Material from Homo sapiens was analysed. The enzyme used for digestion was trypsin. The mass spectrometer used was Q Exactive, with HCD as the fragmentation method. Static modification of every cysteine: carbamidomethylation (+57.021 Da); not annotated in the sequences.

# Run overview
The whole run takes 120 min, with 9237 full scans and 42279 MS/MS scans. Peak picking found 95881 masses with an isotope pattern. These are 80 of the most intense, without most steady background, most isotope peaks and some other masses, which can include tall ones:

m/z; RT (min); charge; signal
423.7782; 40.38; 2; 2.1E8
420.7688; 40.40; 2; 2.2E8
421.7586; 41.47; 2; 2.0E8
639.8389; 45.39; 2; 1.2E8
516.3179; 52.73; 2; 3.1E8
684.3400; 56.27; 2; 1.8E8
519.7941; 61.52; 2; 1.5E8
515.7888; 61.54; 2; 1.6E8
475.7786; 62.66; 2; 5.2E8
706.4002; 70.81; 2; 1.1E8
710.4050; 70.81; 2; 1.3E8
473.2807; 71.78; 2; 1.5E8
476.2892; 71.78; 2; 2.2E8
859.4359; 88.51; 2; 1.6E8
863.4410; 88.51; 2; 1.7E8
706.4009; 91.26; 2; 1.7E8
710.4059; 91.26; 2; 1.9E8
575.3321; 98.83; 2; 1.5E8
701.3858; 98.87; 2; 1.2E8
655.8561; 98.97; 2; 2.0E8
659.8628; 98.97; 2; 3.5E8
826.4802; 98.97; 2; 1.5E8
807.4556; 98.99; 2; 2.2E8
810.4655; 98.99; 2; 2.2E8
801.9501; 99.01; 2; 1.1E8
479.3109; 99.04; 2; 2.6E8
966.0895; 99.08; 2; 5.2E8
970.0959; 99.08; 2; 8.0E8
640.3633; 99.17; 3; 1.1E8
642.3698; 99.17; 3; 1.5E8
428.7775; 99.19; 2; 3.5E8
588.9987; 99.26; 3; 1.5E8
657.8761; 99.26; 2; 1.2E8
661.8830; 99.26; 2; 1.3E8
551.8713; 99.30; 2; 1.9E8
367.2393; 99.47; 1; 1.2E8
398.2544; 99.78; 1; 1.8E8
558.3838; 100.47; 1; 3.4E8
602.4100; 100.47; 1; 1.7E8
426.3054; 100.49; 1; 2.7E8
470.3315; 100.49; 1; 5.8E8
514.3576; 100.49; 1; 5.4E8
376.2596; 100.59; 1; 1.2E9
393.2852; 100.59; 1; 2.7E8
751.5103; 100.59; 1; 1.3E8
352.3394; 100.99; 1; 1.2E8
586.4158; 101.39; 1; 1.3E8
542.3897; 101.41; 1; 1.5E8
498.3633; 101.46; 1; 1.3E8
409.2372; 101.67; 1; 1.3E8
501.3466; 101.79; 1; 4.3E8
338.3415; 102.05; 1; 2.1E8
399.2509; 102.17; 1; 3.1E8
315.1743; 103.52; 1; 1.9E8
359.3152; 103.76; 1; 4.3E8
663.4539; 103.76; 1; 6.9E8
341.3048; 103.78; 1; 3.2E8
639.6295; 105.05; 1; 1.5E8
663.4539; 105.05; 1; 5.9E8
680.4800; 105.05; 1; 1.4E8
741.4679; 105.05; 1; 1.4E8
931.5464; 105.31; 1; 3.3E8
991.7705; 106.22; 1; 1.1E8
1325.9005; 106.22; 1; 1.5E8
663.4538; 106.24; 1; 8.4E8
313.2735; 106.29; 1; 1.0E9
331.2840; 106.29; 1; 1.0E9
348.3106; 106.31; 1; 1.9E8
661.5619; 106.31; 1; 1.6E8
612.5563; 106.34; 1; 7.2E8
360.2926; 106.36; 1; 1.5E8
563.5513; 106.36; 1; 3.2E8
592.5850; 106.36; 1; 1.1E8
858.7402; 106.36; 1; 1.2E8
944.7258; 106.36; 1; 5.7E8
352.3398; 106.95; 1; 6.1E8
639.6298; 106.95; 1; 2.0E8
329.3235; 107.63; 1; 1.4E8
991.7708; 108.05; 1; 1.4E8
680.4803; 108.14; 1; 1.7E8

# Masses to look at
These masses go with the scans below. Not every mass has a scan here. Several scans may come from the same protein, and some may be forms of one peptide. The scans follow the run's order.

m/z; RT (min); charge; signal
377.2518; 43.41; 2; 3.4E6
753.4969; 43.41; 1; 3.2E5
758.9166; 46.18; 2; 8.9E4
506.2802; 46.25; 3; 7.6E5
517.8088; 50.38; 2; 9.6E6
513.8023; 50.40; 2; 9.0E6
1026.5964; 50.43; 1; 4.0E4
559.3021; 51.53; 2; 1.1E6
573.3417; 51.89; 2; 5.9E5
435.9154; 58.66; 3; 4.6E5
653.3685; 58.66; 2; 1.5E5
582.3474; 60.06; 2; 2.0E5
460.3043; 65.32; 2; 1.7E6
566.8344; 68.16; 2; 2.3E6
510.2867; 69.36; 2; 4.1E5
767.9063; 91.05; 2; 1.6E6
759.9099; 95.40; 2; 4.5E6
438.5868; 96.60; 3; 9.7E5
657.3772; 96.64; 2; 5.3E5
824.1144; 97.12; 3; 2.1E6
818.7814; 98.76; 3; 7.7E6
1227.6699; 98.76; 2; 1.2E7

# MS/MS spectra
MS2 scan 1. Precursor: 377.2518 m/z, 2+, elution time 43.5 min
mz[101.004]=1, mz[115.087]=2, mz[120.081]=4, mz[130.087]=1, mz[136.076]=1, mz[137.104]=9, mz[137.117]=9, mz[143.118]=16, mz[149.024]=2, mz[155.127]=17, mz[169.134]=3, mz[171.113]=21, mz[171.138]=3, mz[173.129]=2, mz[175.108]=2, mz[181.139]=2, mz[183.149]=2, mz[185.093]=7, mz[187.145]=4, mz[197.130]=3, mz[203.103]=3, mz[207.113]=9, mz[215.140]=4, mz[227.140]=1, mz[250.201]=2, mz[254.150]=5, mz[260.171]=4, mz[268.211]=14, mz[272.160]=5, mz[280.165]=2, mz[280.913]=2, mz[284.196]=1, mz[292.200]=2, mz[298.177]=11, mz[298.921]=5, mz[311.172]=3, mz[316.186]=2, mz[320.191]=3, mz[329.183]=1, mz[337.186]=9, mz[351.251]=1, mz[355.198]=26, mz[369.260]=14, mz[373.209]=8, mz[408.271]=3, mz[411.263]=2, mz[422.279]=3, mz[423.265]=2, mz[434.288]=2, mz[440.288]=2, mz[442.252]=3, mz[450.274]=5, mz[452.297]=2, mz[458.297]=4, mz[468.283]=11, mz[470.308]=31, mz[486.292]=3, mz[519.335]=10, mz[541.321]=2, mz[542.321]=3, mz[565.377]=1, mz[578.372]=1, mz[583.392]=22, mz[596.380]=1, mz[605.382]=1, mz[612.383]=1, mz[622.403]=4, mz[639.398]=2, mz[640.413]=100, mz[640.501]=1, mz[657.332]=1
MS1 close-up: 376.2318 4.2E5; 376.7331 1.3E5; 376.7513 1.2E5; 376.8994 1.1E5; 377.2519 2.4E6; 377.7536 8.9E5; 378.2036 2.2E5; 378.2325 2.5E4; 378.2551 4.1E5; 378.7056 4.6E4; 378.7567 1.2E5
Peak annotations: y1+ +K[Label:13C(6)15N(2)] (155.127), y2+ +I (268.211), y3+ +T (369.260), y4+ +T (470.308), y5+ +I (583.392), y5++ (292.200), y6+ +G (640.413), b2+ +LG (171.113), b3+ +I (284.196), b5+ +TT (486.292), y1-H2O+ (137.117), y2-H2O+ (250.201), y3-H2O+ (351.251), y4-H2O+ (452.297), y5-H2O+ (565.377), y6-H2O+ (622.403), b5-H2O+ (468.283), a2+ (143.118), a5+ (458.297), int TT-CO (175.108), int TT-H2O (185.093), int IT-CO (187.145), int IT-H2O (197.130), int TT (203.103), int IT (215.140), int GIT-H2O (254.150), int GIT (272.160), int ITT-H2O (298.177), int ITT (316.186), int GITT (373.209)
Best candidate: LGITTIK[Label:13C(6)15N(2)]
How sure: secure, 99%

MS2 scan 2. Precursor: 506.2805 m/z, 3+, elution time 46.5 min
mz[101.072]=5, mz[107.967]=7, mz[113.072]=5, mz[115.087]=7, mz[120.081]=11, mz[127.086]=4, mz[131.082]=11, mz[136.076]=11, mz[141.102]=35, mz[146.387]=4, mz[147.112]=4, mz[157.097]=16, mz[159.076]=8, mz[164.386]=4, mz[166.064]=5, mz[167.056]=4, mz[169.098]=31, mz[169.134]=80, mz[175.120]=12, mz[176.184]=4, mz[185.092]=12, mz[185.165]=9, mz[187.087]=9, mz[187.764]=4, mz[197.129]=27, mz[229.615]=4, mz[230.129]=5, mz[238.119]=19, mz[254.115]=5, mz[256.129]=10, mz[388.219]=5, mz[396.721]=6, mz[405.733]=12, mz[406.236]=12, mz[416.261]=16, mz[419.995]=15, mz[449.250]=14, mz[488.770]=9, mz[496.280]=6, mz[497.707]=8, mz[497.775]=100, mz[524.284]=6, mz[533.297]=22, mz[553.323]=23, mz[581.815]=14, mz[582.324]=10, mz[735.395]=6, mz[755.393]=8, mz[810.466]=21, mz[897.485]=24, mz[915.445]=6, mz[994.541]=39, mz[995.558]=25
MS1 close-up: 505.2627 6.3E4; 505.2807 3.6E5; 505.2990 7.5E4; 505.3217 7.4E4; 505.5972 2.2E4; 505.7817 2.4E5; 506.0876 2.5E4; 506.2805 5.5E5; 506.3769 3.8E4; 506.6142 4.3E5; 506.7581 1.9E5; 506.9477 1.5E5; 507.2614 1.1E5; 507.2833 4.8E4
Peak annotations: y1+ +R (175.120), y4+ +AAV (416.261), y5+ +H (553.323), y8+ +SGL (810.466), y8++ (405.733), y9+ +S (897.485), y9++ (449.250), y10+ +P (994.541), y10++ (497.775), y11++ +A (533.297), y12++ +P (581.815), b2+ +AS (159.076), b3+ +P (256.129), y8-H2O++ (396.721), y10-H2O++ (488.770), y11-H2O++ (524.284), b3-H2O+ (238.119), a2+ (131.082), int PA-CO (141.102), int SP-CO (157.097), int PA (169.098), int PV-CO (169.134), int SP (185.092), int PV (197.129)
Best candidate: ASPVPAPSSGLHAAVR
How sure: secure, 99%

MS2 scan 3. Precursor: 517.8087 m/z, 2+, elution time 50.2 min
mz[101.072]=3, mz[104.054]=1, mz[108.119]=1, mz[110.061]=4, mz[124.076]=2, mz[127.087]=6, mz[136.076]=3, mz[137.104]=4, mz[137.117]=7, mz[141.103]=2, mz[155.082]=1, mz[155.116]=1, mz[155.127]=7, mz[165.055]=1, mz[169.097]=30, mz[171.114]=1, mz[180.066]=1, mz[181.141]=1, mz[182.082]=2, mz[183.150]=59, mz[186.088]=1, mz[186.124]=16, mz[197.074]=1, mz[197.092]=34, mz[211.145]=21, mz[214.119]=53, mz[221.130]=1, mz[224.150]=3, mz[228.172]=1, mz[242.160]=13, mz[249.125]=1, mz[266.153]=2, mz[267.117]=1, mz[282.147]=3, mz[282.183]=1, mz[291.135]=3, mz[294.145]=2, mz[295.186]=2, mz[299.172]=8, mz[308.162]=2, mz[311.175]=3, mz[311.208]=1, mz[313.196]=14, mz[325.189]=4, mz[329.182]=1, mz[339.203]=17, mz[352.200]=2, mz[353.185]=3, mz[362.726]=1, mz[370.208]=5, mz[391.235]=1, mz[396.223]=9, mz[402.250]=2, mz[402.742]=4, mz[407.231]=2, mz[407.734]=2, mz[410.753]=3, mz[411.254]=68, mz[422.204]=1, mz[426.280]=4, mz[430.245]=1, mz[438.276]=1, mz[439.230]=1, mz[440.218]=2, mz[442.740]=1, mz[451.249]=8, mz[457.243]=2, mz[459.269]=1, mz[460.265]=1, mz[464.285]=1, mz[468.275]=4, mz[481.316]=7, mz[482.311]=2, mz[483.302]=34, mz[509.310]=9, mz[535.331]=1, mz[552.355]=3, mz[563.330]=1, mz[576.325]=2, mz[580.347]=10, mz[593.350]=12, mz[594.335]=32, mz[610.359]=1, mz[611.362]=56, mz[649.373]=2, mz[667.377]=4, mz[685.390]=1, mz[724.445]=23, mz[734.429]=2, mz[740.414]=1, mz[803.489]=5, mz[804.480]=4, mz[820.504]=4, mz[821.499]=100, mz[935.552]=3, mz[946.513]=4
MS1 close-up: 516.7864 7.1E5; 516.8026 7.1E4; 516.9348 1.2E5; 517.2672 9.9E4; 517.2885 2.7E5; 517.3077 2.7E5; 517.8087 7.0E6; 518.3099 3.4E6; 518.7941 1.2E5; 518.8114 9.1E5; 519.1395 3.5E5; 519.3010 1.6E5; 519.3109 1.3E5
Peak annotations: y1+ +K[Label:13C(6)15N(2)] (155.127), y2+ +S (242.160), y3+ +A (313.196), y4+ +L (426.280), y5+ +G (483.302), y6+ +Q (611.362), y7+ +I (724.445), y7++ (362.726), y8+ +P (821.499), y8++ (411.254), y9++ +N (468.275), b2+ +VN (214.119), b3+ +P (311.175), y1-H2O+ (137.117), y2-H2O+ (224.150), y3-H2O+ (295.186), y6-H2O+ (593.350), y6-NH3+ (594.335), y8-H2O+ (803.489), y8-NH3+ (804.480), y8-H2O++ (402.250), y8-NH3++ (402.742), y9-H2O++ (459.269), b2-NH3+ (197.092), b3-NH3+ (294.145), b4-NH3+ (407.231), a2+ (186.124), int GL (171.114), int PI-CO (183.150), int QG (186.088), int PI (211.145), int IQG (299.172), int NPI (325.189), int GLAS (329.182), int PIQ (339.203), int QGLA (370.208), int PIQG (396.223), int PIQGL (509.310), int PIQGLA (580.347), Imm-Q (101.072)
Best candidate: VNPIQGLASK[Label:13C(6)15N(2)]
How sure: secure, 99%

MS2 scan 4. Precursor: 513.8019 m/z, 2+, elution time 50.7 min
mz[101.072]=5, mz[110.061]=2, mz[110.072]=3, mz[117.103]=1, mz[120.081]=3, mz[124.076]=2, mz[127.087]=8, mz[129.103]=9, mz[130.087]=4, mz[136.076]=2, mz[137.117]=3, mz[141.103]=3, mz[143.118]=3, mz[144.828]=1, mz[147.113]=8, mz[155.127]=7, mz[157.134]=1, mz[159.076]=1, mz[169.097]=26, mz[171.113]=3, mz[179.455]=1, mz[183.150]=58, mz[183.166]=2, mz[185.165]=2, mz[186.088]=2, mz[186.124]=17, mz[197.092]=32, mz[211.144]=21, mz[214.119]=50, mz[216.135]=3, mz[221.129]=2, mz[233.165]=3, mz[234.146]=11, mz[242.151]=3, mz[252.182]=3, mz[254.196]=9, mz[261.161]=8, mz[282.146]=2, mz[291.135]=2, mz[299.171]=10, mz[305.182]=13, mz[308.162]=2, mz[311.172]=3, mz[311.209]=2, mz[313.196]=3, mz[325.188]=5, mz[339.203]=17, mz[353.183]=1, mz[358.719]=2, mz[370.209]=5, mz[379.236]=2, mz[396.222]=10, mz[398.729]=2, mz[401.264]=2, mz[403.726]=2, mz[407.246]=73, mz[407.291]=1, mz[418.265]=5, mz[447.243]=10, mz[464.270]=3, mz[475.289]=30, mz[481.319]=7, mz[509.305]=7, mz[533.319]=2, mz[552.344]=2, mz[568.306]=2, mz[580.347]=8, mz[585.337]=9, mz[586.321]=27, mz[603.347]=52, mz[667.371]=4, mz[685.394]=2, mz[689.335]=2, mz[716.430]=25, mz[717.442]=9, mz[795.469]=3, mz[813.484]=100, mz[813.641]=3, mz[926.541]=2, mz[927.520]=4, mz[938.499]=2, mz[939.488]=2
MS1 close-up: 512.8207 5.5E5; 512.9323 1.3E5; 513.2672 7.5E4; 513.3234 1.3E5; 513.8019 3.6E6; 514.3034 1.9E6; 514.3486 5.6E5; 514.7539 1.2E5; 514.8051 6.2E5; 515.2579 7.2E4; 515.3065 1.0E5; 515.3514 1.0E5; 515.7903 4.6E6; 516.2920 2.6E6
Relative to scan 3, the neutral mass is about 8.01 Da lighter. The peaks in common include scan 3's b2+ and b3+. Moved by the same mass: scan 3's y1+ to 147.113, y2+ to 234.146, y3+ to 305.182, y4+ to 418.265, y5+ to 475.289.
Peak annotations: y1+ +K (147.113), y2+ +S (234.146), y3+ +A (305.182), y4+ +L (418.265), y5+ +G (475.289), y6+ +Q (603.347), y7+ +I (716.430), y7++ (358.719), y8+ +P (813.484), y8++ (407.246), y9+ +N (927.520), y9++ (464.270), b2+ +VN (214.119), b3+ +P (311.172), y1-H2O+ (129.103), y1-NH3+ (130.087), y2-H2O+ (216.135), y6-H2O+ (585.337), y6-NH3+ (586.321), y8-H2O+ (795.469), y8-NH3++ (398.729), b2-NH3+ (197.092), a2+ (186.124), int GL-CO (143.118), int AS (159.076), int GL (171.113), int PI-CO (183.150), int QG (186.088), int PI (211.144), int IQ (242.151), int IQG (299.171), int NPI (325.188), int PIQ (339.203), int QGLA (370.209), int PIQG (396.222), int PIQGL (509.305), int PIQGLA (580.347), Imm-Q (101.072)
Best candidate: VNPIQGLASK
How sure: secure, 99%

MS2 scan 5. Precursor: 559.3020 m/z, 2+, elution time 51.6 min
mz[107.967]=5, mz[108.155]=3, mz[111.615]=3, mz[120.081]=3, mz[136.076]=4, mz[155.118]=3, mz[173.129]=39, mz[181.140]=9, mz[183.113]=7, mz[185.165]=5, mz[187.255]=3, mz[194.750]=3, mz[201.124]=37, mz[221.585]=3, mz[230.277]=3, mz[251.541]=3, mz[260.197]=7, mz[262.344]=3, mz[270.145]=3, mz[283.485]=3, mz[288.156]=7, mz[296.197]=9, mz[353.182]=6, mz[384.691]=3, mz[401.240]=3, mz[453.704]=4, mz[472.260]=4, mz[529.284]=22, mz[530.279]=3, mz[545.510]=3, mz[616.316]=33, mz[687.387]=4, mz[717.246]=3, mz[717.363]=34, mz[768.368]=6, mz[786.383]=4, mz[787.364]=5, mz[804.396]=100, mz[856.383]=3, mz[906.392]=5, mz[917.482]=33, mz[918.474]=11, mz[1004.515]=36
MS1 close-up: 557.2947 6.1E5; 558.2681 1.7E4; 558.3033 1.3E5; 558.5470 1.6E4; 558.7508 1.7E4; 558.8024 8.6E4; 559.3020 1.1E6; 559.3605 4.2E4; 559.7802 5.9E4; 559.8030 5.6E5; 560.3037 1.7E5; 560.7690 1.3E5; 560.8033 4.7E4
Peak annotations: y1+ +R[Label:13C(6)] (181.140), y4+ +GSF (472.260), y5+ +G (529.284), y6+ +S (616.316), y7+ +T (717.363), y8+ +S (804.396), y9+ +I (917.482), y10+ +S (1004.515), b2+ +IS (201.124), b4+ +IS (401.240), y8-H2O+ (786.383), y8-NH3+ (787.364), b2-H2O+ (183.113), b3-H2O+ (296.197), a2+ (173.129), int SIS-H2O (270.145), int SIS (288.156), Imm-F (120.081)
Best candidate: ISISTSGGSFR[Label:13C(6)]
How sure: secure, 99%

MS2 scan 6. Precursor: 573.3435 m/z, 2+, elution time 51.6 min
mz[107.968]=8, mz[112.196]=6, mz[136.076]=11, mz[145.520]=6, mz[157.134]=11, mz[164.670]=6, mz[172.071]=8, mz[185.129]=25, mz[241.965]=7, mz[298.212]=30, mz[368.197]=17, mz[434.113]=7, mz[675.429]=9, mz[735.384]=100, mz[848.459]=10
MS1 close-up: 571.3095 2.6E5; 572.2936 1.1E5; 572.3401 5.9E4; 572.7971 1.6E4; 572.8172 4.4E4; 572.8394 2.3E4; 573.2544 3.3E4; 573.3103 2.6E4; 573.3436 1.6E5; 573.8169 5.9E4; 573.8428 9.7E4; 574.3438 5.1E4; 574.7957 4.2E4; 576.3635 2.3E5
Peak annotations: nothing assigned
Best candidate: unassigned

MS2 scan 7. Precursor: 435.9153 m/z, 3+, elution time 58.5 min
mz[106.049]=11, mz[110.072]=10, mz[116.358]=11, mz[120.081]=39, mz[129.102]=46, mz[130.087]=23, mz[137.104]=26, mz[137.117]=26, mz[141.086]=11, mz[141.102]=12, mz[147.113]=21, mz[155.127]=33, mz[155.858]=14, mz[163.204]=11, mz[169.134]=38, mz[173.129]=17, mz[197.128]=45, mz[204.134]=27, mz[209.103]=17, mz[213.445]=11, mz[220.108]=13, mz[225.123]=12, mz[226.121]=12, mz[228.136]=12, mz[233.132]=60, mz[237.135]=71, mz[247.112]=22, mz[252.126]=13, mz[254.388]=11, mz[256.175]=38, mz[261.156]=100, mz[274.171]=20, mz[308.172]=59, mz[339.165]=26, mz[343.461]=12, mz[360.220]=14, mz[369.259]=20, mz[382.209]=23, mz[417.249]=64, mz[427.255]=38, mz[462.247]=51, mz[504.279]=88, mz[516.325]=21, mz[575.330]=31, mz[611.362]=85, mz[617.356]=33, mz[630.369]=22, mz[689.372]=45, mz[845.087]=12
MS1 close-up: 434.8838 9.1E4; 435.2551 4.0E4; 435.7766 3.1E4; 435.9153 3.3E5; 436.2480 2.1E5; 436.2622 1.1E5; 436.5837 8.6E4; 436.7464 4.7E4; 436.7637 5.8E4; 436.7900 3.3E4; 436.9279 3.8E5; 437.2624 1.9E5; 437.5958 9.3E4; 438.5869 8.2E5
Peak annotations: y1+ +K (147.113), y2+ +G (204.134), y3+ +G (261.156), y4+ +V (360.220), y5+ +G (417.249), y6+ +S (504.279), y7+ +L (617.356), b2+ +VH (237.135), b3+ +A (308.172), b5+ +PG (462.247), b6+ +L (575.330), b7+ +N (689.372), y1-H2O+ (129.102), y1-NH3+ (130.087), int HA (209.103), int APG (226.121), int LN (228.136), int PGLN (382.209), Imm-H (110.072)
Best candidate: VHAPGLNLSGVGGK
How sure: secure, 99%

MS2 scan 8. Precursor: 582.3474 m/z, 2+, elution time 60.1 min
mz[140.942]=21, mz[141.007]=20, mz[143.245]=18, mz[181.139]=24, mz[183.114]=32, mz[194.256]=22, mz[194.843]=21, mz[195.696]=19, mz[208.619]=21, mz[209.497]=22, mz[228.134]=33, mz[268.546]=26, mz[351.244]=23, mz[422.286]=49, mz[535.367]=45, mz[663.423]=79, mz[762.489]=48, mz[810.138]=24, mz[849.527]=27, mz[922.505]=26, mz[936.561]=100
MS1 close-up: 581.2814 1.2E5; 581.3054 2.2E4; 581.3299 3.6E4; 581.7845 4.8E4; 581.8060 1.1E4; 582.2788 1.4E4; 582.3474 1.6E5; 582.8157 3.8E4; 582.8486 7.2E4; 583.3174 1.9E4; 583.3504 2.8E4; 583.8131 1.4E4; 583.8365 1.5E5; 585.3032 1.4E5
Peak annotations: y1+ +R[Label:13C(6)] (181.139), y3+ +GL (351.244), y4+ +A (422.286), y5+ +L (535.367), y6+ +Q (663.423), y7+ +V (762.489), y8+ +S (849.527), y9+ +S (936.561), b2+ +LN (228.134)
Best candidate: LNSSVQLAGLR[Label:13C(6)]
How sure: secure, 99%

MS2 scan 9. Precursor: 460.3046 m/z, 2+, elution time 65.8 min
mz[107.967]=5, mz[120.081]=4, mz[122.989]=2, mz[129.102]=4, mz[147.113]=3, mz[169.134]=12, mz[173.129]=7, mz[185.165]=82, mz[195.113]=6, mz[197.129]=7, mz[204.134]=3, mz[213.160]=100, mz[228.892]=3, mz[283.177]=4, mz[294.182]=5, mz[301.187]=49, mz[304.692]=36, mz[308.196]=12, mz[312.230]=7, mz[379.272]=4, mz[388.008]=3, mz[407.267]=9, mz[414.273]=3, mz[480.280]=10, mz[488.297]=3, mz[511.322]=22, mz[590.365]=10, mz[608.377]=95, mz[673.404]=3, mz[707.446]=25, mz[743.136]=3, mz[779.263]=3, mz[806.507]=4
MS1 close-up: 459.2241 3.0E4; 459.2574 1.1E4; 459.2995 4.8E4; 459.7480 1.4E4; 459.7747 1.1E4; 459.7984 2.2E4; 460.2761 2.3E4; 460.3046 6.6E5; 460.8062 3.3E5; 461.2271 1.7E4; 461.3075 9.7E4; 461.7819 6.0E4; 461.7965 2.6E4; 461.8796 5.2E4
Peak annotations: y1+ +K (147.113), y2+ +G (204.134), y3+ +P (301.187), y4+ +L (414.273), y5+ +P (511.322), y6+ +P (608.377), y6++ (304.692), y7+ +V (707.446), y8+ +V (806.507), b2+ +IV (213.160), b3+ +V (312.230), y1-H2O+ (129.102), y3-H2O+ (283.177), a2+ (185.165), int VP-CO (169.134), int PP (195.113), int VP (197.129), int VPP (294.182), int PPL (308.196), int VPPL (407.267)
Best candidate: IVVPPLPGK
How sure: secure, 99%

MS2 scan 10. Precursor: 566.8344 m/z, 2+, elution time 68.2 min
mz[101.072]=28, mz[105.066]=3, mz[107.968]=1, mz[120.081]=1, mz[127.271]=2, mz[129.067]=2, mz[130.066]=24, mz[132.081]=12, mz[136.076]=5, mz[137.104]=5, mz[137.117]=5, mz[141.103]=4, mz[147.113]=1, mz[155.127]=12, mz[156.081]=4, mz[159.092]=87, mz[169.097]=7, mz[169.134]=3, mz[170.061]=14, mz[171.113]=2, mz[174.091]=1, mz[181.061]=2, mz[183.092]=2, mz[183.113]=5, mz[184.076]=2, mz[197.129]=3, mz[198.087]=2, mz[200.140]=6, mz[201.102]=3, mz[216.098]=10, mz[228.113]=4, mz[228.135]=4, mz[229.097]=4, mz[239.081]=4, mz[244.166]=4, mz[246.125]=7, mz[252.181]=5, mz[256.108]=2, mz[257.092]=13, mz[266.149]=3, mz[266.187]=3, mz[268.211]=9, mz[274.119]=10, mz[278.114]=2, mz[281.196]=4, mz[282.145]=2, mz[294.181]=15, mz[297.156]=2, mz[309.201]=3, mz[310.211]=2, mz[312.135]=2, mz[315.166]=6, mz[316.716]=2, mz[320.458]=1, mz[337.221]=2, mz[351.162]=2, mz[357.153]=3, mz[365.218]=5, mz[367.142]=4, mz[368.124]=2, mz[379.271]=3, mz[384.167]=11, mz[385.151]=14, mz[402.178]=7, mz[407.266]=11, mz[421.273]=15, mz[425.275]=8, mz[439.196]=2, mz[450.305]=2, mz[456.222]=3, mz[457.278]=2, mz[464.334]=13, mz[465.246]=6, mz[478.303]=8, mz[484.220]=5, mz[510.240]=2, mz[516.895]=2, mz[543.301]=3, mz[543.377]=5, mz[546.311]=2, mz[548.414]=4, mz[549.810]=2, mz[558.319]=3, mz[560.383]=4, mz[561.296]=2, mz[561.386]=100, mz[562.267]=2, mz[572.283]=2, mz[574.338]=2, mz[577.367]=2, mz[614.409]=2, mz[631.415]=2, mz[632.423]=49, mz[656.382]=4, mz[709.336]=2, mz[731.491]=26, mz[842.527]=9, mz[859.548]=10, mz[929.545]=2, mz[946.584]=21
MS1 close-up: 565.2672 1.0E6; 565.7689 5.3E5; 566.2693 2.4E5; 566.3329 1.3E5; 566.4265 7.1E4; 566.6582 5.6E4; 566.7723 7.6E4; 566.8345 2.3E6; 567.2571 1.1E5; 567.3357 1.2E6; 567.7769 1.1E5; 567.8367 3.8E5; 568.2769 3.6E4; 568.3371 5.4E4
Peak annotations: y1+ +K[Label:13C(6)15N(2)] (155.127), y2+ +L (268.211), y4+ +PV (464.334), y5+ +P (561.386), y5++ (281.196), y6+ +A (632.423), y6++ (316.716), y7+ +V (731.491), y8+ +Q (859.548), y9+ +S (946.584), b2+ +WS (274.119), b3+ +Q (402.178), b5+ +VA (572.283), y1-H2O+ (137.117), y8-NH3+ (842.527), b2-H2O+ (256.108), b3-H2O+ (384.167), b3-NH3+ (385.151), b4-NH3+ (484.220), a2+ (246.125), precursor-NH3++ (558.319), int AP-CO (141.103), int AP (169.097), int PV-CO (169.134), int VA (171.113), int PV (197.129), int SQ-H2O (198.087), int QV-CO (200.140), int SQ (216.098), int QV (228.135), int APP (266.149), int PPV (294.181), int SQV-H2O (297.156), int PVL (310.211), int SQV (315.166), int VAPP (365.218), int PPVL (407.266), Imm-Q (101.072), Imm-W (159.092)
Best candidate: WSQVAPPVLK[Label:13C(6)15N(2)]
How sure: secure, 99%

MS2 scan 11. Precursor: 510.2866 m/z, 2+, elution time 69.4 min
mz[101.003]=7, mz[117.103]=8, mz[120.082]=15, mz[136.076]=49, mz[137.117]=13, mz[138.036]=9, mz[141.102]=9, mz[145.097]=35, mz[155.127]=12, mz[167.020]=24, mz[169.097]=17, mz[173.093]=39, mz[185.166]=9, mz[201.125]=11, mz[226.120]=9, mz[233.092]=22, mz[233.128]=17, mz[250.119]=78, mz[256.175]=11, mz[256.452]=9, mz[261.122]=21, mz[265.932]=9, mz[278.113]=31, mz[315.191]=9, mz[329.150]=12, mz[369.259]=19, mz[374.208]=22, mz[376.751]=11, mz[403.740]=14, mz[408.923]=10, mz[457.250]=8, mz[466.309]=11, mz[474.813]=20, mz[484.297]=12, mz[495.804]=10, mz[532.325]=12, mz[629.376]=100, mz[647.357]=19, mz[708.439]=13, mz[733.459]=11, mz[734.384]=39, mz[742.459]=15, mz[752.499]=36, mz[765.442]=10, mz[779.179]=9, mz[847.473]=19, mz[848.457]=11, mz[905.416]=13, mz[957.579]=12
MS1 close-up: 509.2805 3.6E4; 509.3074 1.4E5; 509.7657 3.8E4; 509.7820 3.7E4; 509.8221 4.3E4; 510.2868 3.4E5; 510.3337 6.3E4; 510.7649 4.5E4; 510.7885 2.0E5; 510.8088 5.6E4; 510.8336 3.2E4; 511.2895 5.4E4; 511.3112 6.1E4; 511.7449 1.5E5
Peak annotations: y1+ +K[Label:13C(6)15N(2)] (155.127), y2+ +T (256.175), y3+ +L (369.259), y4+ +Y (532.325), y5+ +P (629.376), y5++ (315.191), y6+ +I (742.459), b2+ +NY (278.113), y1-H2O+ (137.117), a2+ (250.119), int YIP (374.208), Imm-Y (136.076)
Best candidate: NYIPYLTK[Label:13C(6)15N(2)]
How sure: secure, 99%

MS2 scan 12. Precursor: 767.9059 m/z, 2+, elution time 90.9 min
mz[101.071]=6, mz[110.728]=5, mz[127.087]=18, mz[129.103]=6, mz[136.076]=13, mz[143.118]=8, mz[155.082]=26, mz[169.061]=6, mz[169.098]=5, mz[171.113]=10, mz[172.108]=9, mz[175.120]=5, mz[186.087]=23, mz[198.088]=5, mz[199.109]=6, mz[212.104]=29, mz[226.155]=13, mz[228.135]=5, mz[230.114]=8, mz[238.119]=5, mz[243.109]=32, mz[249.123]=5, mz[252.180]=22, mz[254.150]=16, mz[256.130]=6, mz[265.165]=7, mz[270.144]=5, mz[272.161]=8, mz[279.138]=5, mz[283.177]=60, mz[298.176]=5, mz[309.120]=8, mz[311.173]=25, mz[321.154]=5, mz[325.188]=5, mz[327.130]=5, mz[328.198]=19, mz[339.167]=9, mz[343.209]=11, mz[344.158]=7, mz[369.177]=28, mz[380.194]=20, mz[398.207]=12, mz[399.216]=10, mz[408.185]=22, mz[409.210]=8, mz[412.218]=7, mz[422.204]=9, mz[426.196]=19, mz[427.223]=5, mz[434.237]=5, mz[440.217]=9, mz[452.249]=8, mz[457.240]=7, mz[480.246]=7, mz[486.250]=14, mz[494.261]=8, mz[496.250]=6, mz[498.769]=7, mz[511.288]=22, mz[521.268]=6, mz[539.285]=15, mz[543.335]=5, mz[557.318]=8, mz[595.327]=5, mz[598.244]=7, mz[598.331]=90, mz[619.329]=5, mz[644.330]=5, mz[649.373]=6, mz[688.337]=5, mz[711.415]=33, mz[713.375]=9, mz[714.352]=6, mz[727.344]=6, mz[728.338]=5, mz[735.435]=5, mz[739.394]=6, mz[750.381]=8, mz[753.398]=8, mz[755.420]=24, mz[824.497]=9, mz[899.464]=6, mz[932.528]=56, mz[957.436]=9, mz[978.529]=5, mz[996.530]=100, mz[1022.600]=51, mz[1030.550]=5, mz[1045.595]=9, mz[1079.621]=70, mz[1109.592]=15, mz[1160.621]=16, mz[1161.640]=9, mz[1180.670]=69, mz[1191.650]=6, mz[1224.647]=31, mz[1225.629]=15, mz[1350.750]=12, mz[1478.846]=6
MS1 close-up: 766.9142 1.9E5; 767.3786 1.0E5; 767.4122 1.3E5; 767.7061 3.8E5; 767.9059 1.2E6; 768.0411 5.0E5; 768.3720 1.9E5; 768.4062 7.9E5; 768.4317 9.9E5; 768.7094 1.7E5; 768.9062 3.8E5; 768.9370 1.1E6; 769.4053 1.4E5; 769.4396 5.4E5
Peak annotations: y2+ +PK[Label:13C(6)15N(2)] (252.180), y3+ +M[Oxidation] (399.216), y4+ +S (486.250), y6+ +NL (713.375), y9+ +PSV (996.530), y9++ (498.769), y11+ +DL (1224.647), y14++ +PGV (739.394), b2+ +GP (155.082), b3+ +G (212.104), b4+ +V (311.173), b5+ +D (426.196), b6+ +L (539.285), y6-CH4SO+ (649.373), y9-CH4SO+ (932.528), y9-H2O+ (978.529), b5-H2O+ (408.185), b6-H2O+ (521.268), a2+ (127.087), a4+ (283.177), a5+ (398.207), a6+ (511.288), int PGV (254.150), int LPS (298.176), int PGVD (369.177)
Best candidate: GPGVDLPSVNLSM[Oxidation]PK[Label:13C(6)15N(2)]
How sure: secure, 99%

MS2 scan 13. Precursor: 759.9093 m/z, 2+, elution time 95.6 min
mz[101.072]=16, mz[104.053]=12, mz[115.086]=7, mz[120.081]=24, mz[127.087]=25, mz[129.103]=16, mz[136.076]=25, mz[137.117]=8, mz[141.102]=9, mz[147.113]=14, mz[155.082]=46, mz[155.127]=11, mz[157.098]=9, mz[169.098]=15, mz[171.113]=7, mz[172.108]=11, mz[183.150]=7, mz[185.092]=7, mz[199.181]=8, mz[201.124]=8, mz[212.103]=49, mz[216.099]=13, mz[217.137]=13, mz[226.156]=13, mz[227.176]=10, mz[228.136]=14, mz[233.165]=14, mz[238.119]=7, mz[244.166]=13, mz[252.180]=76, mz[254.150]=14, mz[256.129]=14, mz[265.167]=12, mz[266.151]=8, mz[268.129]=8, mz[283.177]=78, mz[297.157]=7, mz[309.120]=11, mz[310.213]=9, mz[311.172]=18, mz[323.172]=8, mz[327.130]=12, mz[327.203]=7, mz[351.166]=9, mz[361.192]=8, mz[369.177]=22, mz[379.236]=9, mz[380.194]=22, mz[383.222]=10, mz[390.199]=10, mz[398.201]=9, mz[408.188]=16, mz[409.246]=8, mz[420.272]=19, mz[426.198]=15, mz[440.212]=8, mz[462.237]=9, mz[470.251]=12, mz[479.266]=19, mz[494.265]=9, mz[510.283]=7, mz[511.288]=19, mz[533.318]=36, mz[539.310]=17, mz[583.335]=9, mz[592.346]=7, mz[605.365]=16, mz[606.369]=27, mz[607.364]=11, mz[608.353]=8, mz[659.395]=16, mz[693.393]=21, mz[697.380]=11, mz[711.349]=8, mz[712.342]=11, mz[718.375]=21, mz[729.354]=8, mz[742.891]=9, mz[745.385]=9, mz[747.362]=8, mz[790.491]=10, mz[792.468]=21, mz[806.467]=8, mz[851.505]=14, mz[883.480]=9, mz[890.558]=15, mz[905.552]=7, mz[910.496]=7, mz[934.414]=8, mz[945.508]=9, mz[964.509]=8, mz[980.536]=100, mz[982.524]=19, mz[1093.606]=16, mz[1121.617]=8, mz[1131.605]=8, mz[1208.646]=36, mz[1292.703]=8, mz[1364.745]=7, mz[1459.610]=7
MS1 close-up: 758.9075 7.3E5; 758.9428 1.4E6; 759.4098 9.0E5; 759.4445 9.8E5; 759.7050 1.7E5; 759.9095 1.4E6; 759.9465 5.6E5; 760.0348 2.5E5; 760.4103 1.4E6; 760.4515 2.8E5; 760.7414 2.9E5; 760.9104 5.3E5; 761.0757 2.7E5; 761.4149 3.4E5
Against scan 12, this peptide measures about 15.99 Da lighter. Shared peaks include scan 12's b2+, b3+, b4+, b5+ and y2+. Shifted by that mass: that scan's y3+ to 383.222, y4+ to 470.251, y6+ to 697.380, y9+ to 980.536, y11+ to 1208.646.
Peak annotations: y1+ +K[Label:13C(6)15N(2)] (155.127), y2+ +P (252.180), y3+ +M (383.222), y4+ +S (470.251), y5+ +L (583.335), y6+ +N (697.380), y8+ +SV (883.480), y9+ +P (980.536), y11+ +DL (1208.646), y13+ +GV (1364.745), b2+ +GP (155.082), b3+ +G (212.103), b4+ +V (311.172), b5+ +D (426.198), y1-H2O+ (137.117), b5-H2O+ (408.188), a2+ (127.087), a4+ (283.177), int PGV (254.150), int VNL (327.203), int PGVD (369.177), int PSVNL (511.288), Imm-M (104.053)
Best candidate: GPGVDLPSVNLSMPK[Label:13C(6)15N(2)]
How sure: secure, 99%

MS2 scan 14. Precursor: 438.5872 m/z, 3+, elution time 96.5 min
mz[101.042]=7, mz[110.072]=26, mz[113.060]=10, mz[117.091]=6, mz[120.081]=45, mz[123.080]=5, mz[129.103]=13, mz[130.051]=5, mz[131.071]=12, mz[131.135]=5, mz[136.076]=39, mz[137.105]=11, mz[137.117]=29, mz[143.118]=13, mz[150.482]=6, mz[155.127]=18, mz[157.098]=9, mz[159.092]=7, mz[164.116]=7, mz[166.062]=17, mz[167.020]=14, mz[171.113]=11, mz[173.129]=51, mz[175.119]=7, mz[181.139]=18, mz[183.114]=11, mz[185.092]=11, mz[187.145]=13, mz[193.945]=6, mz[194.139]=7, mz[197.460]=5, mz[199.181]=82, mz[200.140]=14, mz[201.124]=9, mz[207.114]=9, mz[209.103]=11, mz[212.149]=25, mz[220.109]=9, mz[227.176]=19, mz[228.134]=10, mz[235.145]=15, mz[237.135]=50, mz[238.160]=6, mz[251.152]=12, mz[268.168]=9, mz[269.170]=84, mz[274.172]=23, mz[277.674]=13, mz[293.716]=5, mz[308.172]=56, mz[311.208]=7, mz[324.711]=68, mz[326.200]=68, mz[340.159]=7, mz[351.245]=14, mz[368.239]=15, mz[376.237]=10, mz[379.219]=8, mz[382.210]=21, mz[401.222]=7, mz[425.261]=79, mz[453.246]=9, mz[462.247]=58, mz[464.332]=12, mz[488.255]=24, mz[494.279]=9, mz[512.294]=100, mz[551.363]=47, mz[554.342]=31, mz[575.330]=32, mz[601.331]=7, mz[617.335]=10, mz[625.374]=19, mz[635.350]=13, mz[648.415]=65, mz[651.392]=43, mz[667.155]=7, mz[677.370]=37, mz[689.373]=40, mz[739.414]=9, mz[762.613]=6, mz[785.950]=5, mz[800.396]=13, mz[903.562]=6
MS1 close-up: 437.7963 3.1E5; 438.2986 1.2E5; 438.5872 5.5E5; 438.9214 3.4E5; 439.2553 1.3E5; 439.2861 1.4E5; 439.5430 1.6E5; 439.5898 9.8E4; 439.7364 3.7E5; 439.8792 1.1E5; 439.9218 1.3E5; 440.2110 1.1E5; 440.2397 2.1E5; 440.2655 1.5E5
Compared with scan 7, the neutral mass is about 8.02 Da heavier. The peaks in common include that scan's b2+, b3+, b5+, b6+ and b7+. Moved by the same mass: that scan's y1+ to 155.127, y2+ to 212.149, y3+ to 269.170, y4+ to 368.239, y5+ to 425.261.
Peak annotations: y1+ +K[Label:13C(6)15N(2)] (155.127), y2+ +G (212.149), y3+ +G (269.170), y4+ +V (368.239), y5+ +G (425.261), y6+ +S (512.294), y7+ +L (625.374), y8+ +N (739.414), b2+ +VH (237.135), b3+ +A (308.172), b5+ +PG (462.247), b6+ +L (575.330), b7+ +N (689.373), y1-H2O+ (137.117), y2-H2O+ (194.139), y6-H2O+ (494.279), int PGLN (382.210), Imm-H (110.072)
Best candidate: VHAPGLNLSGVGGK[Label:13C(6)15N(2)]
How sure: secure, 99%

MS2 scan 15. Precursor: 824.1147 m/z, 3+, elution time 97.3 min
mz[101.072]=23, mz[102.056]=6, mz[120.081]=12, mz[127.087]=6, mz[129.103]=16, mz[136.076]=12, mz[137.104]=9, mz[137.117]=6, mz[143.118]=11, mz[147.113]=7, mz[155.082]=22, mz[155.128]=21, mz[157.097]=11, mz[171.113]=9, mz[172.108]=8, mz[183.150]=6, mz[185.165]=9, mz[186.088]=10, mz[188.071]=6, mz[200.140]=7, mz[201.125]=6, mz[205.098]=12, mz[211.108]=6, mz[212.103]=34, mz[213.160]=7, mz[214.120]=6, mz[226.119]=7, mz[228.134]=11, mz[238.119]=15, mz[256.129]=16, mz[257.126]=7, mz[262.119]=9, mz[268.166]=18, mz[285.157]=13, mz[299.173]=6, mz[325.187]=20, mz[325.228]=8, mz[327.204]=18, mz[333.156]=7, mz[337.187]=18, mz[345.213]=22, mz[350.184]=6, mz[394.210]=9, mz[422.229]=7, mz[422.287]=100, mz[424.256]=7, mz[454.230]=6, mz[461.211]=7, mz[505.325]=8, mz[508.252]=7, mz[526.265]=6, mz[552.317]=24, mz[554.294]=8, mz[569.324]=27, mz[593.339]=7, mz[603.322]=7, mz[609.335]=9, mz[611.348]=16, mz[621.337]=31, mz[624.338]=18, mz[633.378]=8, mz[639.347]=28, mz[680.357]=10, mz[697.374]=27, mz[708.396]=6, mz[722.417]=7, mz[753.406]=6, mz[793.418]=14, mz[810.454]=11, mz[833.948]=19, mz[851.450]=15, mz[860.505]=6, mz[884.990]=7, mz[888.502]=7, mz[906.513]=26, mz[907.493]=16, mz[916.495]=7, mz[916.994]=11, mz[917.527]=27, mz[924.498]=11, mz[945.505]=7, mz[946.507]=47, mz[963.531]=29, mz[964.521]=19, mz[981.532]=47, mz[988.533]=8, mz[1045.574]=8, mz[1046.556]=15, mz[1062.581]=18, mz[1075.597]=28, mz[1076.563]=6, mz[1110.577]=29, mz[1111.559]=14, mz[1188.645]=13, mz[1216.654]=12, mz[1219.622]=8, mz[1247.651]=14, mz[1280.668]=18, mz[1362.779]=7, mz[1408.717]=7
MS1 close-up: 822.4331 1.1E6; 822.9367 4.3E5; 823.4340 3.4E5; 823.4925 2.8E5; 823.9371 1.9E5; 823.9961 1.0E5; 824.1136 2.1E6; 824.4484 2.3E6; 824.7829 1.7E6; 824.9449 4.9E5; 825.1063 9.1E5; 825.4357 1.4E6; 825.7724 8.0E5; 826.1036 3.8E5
Peak annotations: y1+ +K[Label:13C(6)15N(2)] (155.128), y3+ +GI (325.228), y4+ +P (422.287), y5+ +M[Oxidation] (569.324), y6+ +Q (697.374), y7+ +L (810.454), y8+ +N (924.498), y9+ +G (981.532), y10+ +E (1110.577), y12+ +GL (1280.668), y13+ +Q (1408.717), y18++ (916.495), b2+ +GP (155.082), b3+ +T (256.129), b7+ (526.265), b8+ +L (639.347), b10+ +PG (793.418), b11+ +I (906.513), b12+ +G (963.531), b13+ +V (1062.581), b15+ +QG (1247.651), y1-H2O+ (137.117), y5-CH4SO+ (505.325), y6-CH4SO+ (633.378), y6-NH3+ (680.357), y8-CH4SO+ (860.505), y8-NH3+ (907.493), y9-CH4SO+ (917.527), y11-H2O++ (603.322), y19-NH3++ (964.521), b3-H2O+ (238.119), b4-H2O+ (337.187), b5-H2O+ (394.210), b7-H2O+ (508.252), b8-H2O+ (621.337), b11-H2O+ (888.502), b12-H2O+ (945.505), a2+ (127.087), a3+ (228.134), a8+ (611.348), int VG-CO (129.103), int GL-CO (143.118), int VG (157.097), int GL (171.113), int QG (186.088), int TV (201.125), int VGG (214.120), int GLP (268.166), int GVQ (285.157), int QGL (299.173), int GGLP (325.187), int GIGV (327.204), int PGIGV (424.256), int PGIGVQ (552.317), Imm-Q (101.072), Imm-E (102.056), y18++ isotope (916.994)
Best candidate: GPTVGGGLPGIGVQGLEGNLQM[Oxidation]PGIK[Label:13C(6)15N(2)]
How sure: secure, 99%

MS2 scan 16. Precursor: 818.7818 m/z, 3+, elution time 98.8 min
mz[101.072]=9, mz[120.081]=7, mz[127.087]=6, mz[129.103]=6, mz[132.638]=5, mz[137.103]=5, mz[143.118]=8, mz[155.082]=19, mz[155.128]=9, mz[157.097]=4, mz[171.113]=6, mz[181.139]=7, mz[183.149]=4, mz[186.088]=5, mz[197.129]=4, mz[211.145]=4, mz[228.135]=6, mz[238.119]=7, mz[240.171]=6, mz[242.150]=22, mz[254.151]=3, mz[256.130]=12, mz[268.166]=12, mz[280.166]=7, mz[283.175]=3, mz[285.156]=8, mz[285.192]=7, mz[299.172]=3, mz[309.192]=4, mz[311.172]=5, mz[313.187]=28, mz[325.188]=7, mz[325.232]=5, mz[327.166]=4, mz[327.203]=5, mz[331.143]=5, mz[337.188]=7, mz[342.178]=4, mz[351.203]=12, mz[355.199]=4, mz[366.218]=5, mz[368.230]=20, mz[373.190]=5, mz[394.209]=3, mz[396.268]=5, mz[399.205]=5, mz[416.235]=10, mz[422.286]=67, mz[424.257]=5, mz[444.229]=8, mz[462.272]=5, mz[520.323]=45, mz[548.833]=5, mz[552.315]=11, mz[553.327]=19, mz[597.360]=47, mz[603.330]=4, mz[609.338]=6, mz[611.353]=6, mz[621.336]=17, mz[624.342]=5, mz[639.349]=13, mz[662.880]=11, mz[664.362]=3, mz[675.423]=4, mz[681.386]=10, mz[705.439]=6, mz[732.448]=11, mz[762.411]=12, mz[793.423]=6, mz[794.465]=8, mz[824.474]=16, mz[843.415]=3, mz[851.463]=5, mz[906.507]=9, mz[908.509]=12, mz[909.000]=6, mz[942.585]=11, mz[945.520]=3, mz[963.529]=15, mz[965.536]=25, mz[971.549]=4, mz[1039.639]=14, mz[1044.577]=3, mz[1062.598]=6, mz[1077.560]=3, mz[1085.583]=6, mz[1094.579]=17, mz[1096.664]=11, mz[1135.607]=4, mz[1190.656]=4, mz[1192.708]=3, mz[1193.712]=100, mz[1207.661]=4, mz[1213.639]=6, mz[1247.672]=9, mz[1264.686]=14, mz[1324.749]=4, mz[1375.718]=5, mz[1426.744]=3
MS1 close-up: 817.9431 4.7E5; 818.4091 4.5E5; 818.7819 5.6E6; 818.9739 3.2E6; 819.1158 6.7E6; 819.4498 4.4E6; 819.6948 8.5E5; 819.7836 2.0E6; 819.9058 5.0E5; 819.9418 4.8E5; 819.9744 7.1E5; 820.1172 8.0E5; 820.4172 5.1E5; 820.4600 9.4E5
Compared with scan 15, the neutral mass is about 16.00 Da lighter. Recurring here: scan 15's b10+, b11+, b12+, b13+, b15+, y1+, y3+ and y4+. Moved by the same mass: that scan's y5+ to 553.327, y6+ to 681.386, y7+ to 794.465, y8+ to 908.509, y9+ to 965.536.
Peak annotations: y1+ +K[Label:13C(6)15N(2)] (155.128), y3+ +GI (325.232), y4+ +P (422.286), y5+ +M (553.327), y6+ +Q (681.386), y7+ +L (794.465), y8+ +N (908.509), y9+ +G (965.536), y10+ +E (1094.579), y11+ +L (1207.661), y12+ +G (1264.686), b2+ +GP (155.082), b3+ +T (256.130), b4+ +V (355.199), b8+ (639.349), b10+ +PG (793.423), b11+ +I (906.507), b12+ +G (963.529), b13+ +V (1062.598), b14+ +Q (1190.656), b15+ +G (1247.672), y6-NH3+ (664.362), y10-NH3+ (1077.560), y13-NH3+ (1375.718), y17-NH3++ (851.463), b3-H2O+ (238.119), b4-H2O+ (337.188), b5-H2O+ (394.209), b8-H2O+ (621.336), b12-H2O+ (945.520), a2+ (127.087), a3+ (228.135), a4+ (327.203), a8+ (611.353), int GLP (268.166), int GVQ (285.156), int QGL (299.172), int GGLP (325.188), int GVQG (342.178), int LQM (373.190), int MPGI (399.205), int PGIGV (424.257), int PGIGVQ (552.315), Imm-Q (101.072)
Best candidate: GPTVGGGLPGIGVQGLEGNLQMPGIK[Label:13C(6)15N(2)]
How sure: secure, 99%

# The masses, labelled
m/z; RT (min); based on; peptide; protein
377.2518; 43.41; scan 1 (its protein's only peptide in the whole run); LGITTIK[Label:13C(6)15N(2)]; GATM (rests on one peptide)
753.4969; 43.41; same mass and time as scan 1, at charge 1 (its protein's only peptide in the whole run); LGITTIK[Label:13C(6)15N(2)]; GATM (rests on one peptide)
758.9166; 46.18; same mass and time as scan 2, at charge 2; ASPVPAPSSGLHAAVR; NHSL3
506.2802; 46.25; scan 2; ASPVPAPSSGLHAAVR; NHSL3
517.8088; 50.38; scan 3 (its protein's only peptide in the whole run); VNPIQGLASK[Label:13C(6)15N(2)]; COX4I1 (rests on one peptide)
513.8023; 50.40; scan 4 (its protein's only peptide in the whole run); VNPIQGLASK; COX4I1 (rests on one peptide)
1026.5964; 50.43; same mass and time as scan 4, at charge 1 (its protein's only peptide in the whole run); VNPIQGLASK; COX4I1 (rests on one peptide)
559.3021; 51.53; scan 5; ISISTSGGSFR[Label:13C(6)]; KRT5 (or a close relative), a contaminant
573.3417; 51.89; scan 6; unknown; -
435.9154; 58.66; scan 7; VHAPGLNLSGVGGK; AHNAK
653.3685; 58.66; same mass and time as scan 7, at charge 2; VHAPGLNLSGVGGK; AHNAK
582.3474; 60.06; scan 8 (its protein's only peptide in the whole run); LNSSVQLAGLR[Label:13C(6)]; ARMCX3 (rests on one peptide)
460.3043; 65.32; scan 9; IVVPPLPGK; SNX12
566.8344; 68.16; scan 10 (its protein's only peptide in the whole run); WSQVAPPVLK[Label:13C(6)15N(2)]; EMC1 (rests on one peptide)
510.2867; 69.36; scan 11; NYIPYLTK[Label:13C(6)15N(2)]; SAMD9
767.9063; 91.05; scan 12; GPGVDLPSVNLSM[Oxidation]PK[Label:13C(6)15N(2)]; AHNAK
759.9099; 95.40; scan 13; GPGVDLPSVNLSMPK[Label:13C(6)15N(2)]; AHNAK
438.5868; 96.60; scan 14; VHAPGLNLSGVGGK[Label:13C(6)15N(2)]; AHNAK
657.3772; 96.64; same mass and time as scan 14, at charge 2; VHAPGLNLSGVGGK[Label:13C(6)15N(2)]; AHNAK
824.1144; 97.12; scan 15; GPTVGGGLPGIGVQGLEGNLQM[Oxidation]PGIK[Label:13C(6)15N(2)]; AHNAK
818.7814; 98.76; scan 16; GPTVGGGLPGIGVQGLEGNLQMPGIK[Label:13C(6)15N(2)]; AHNAK
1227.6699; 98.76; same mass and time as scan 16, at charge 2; GPTVGGGLPGIGVQGLEGNLQMPGIK[Label:13C(6)15N(2)]; AHNAK

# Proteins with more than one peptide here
- Scans 7, 12, 13, 14, 15 and 16: 3 peptides of Neuroblast differentiation-associated protein AHNAK (AHNAK, Q09666). These scans cover residues 5282-5296, 5324-5337 and 5473-5498 of its 5890 residues.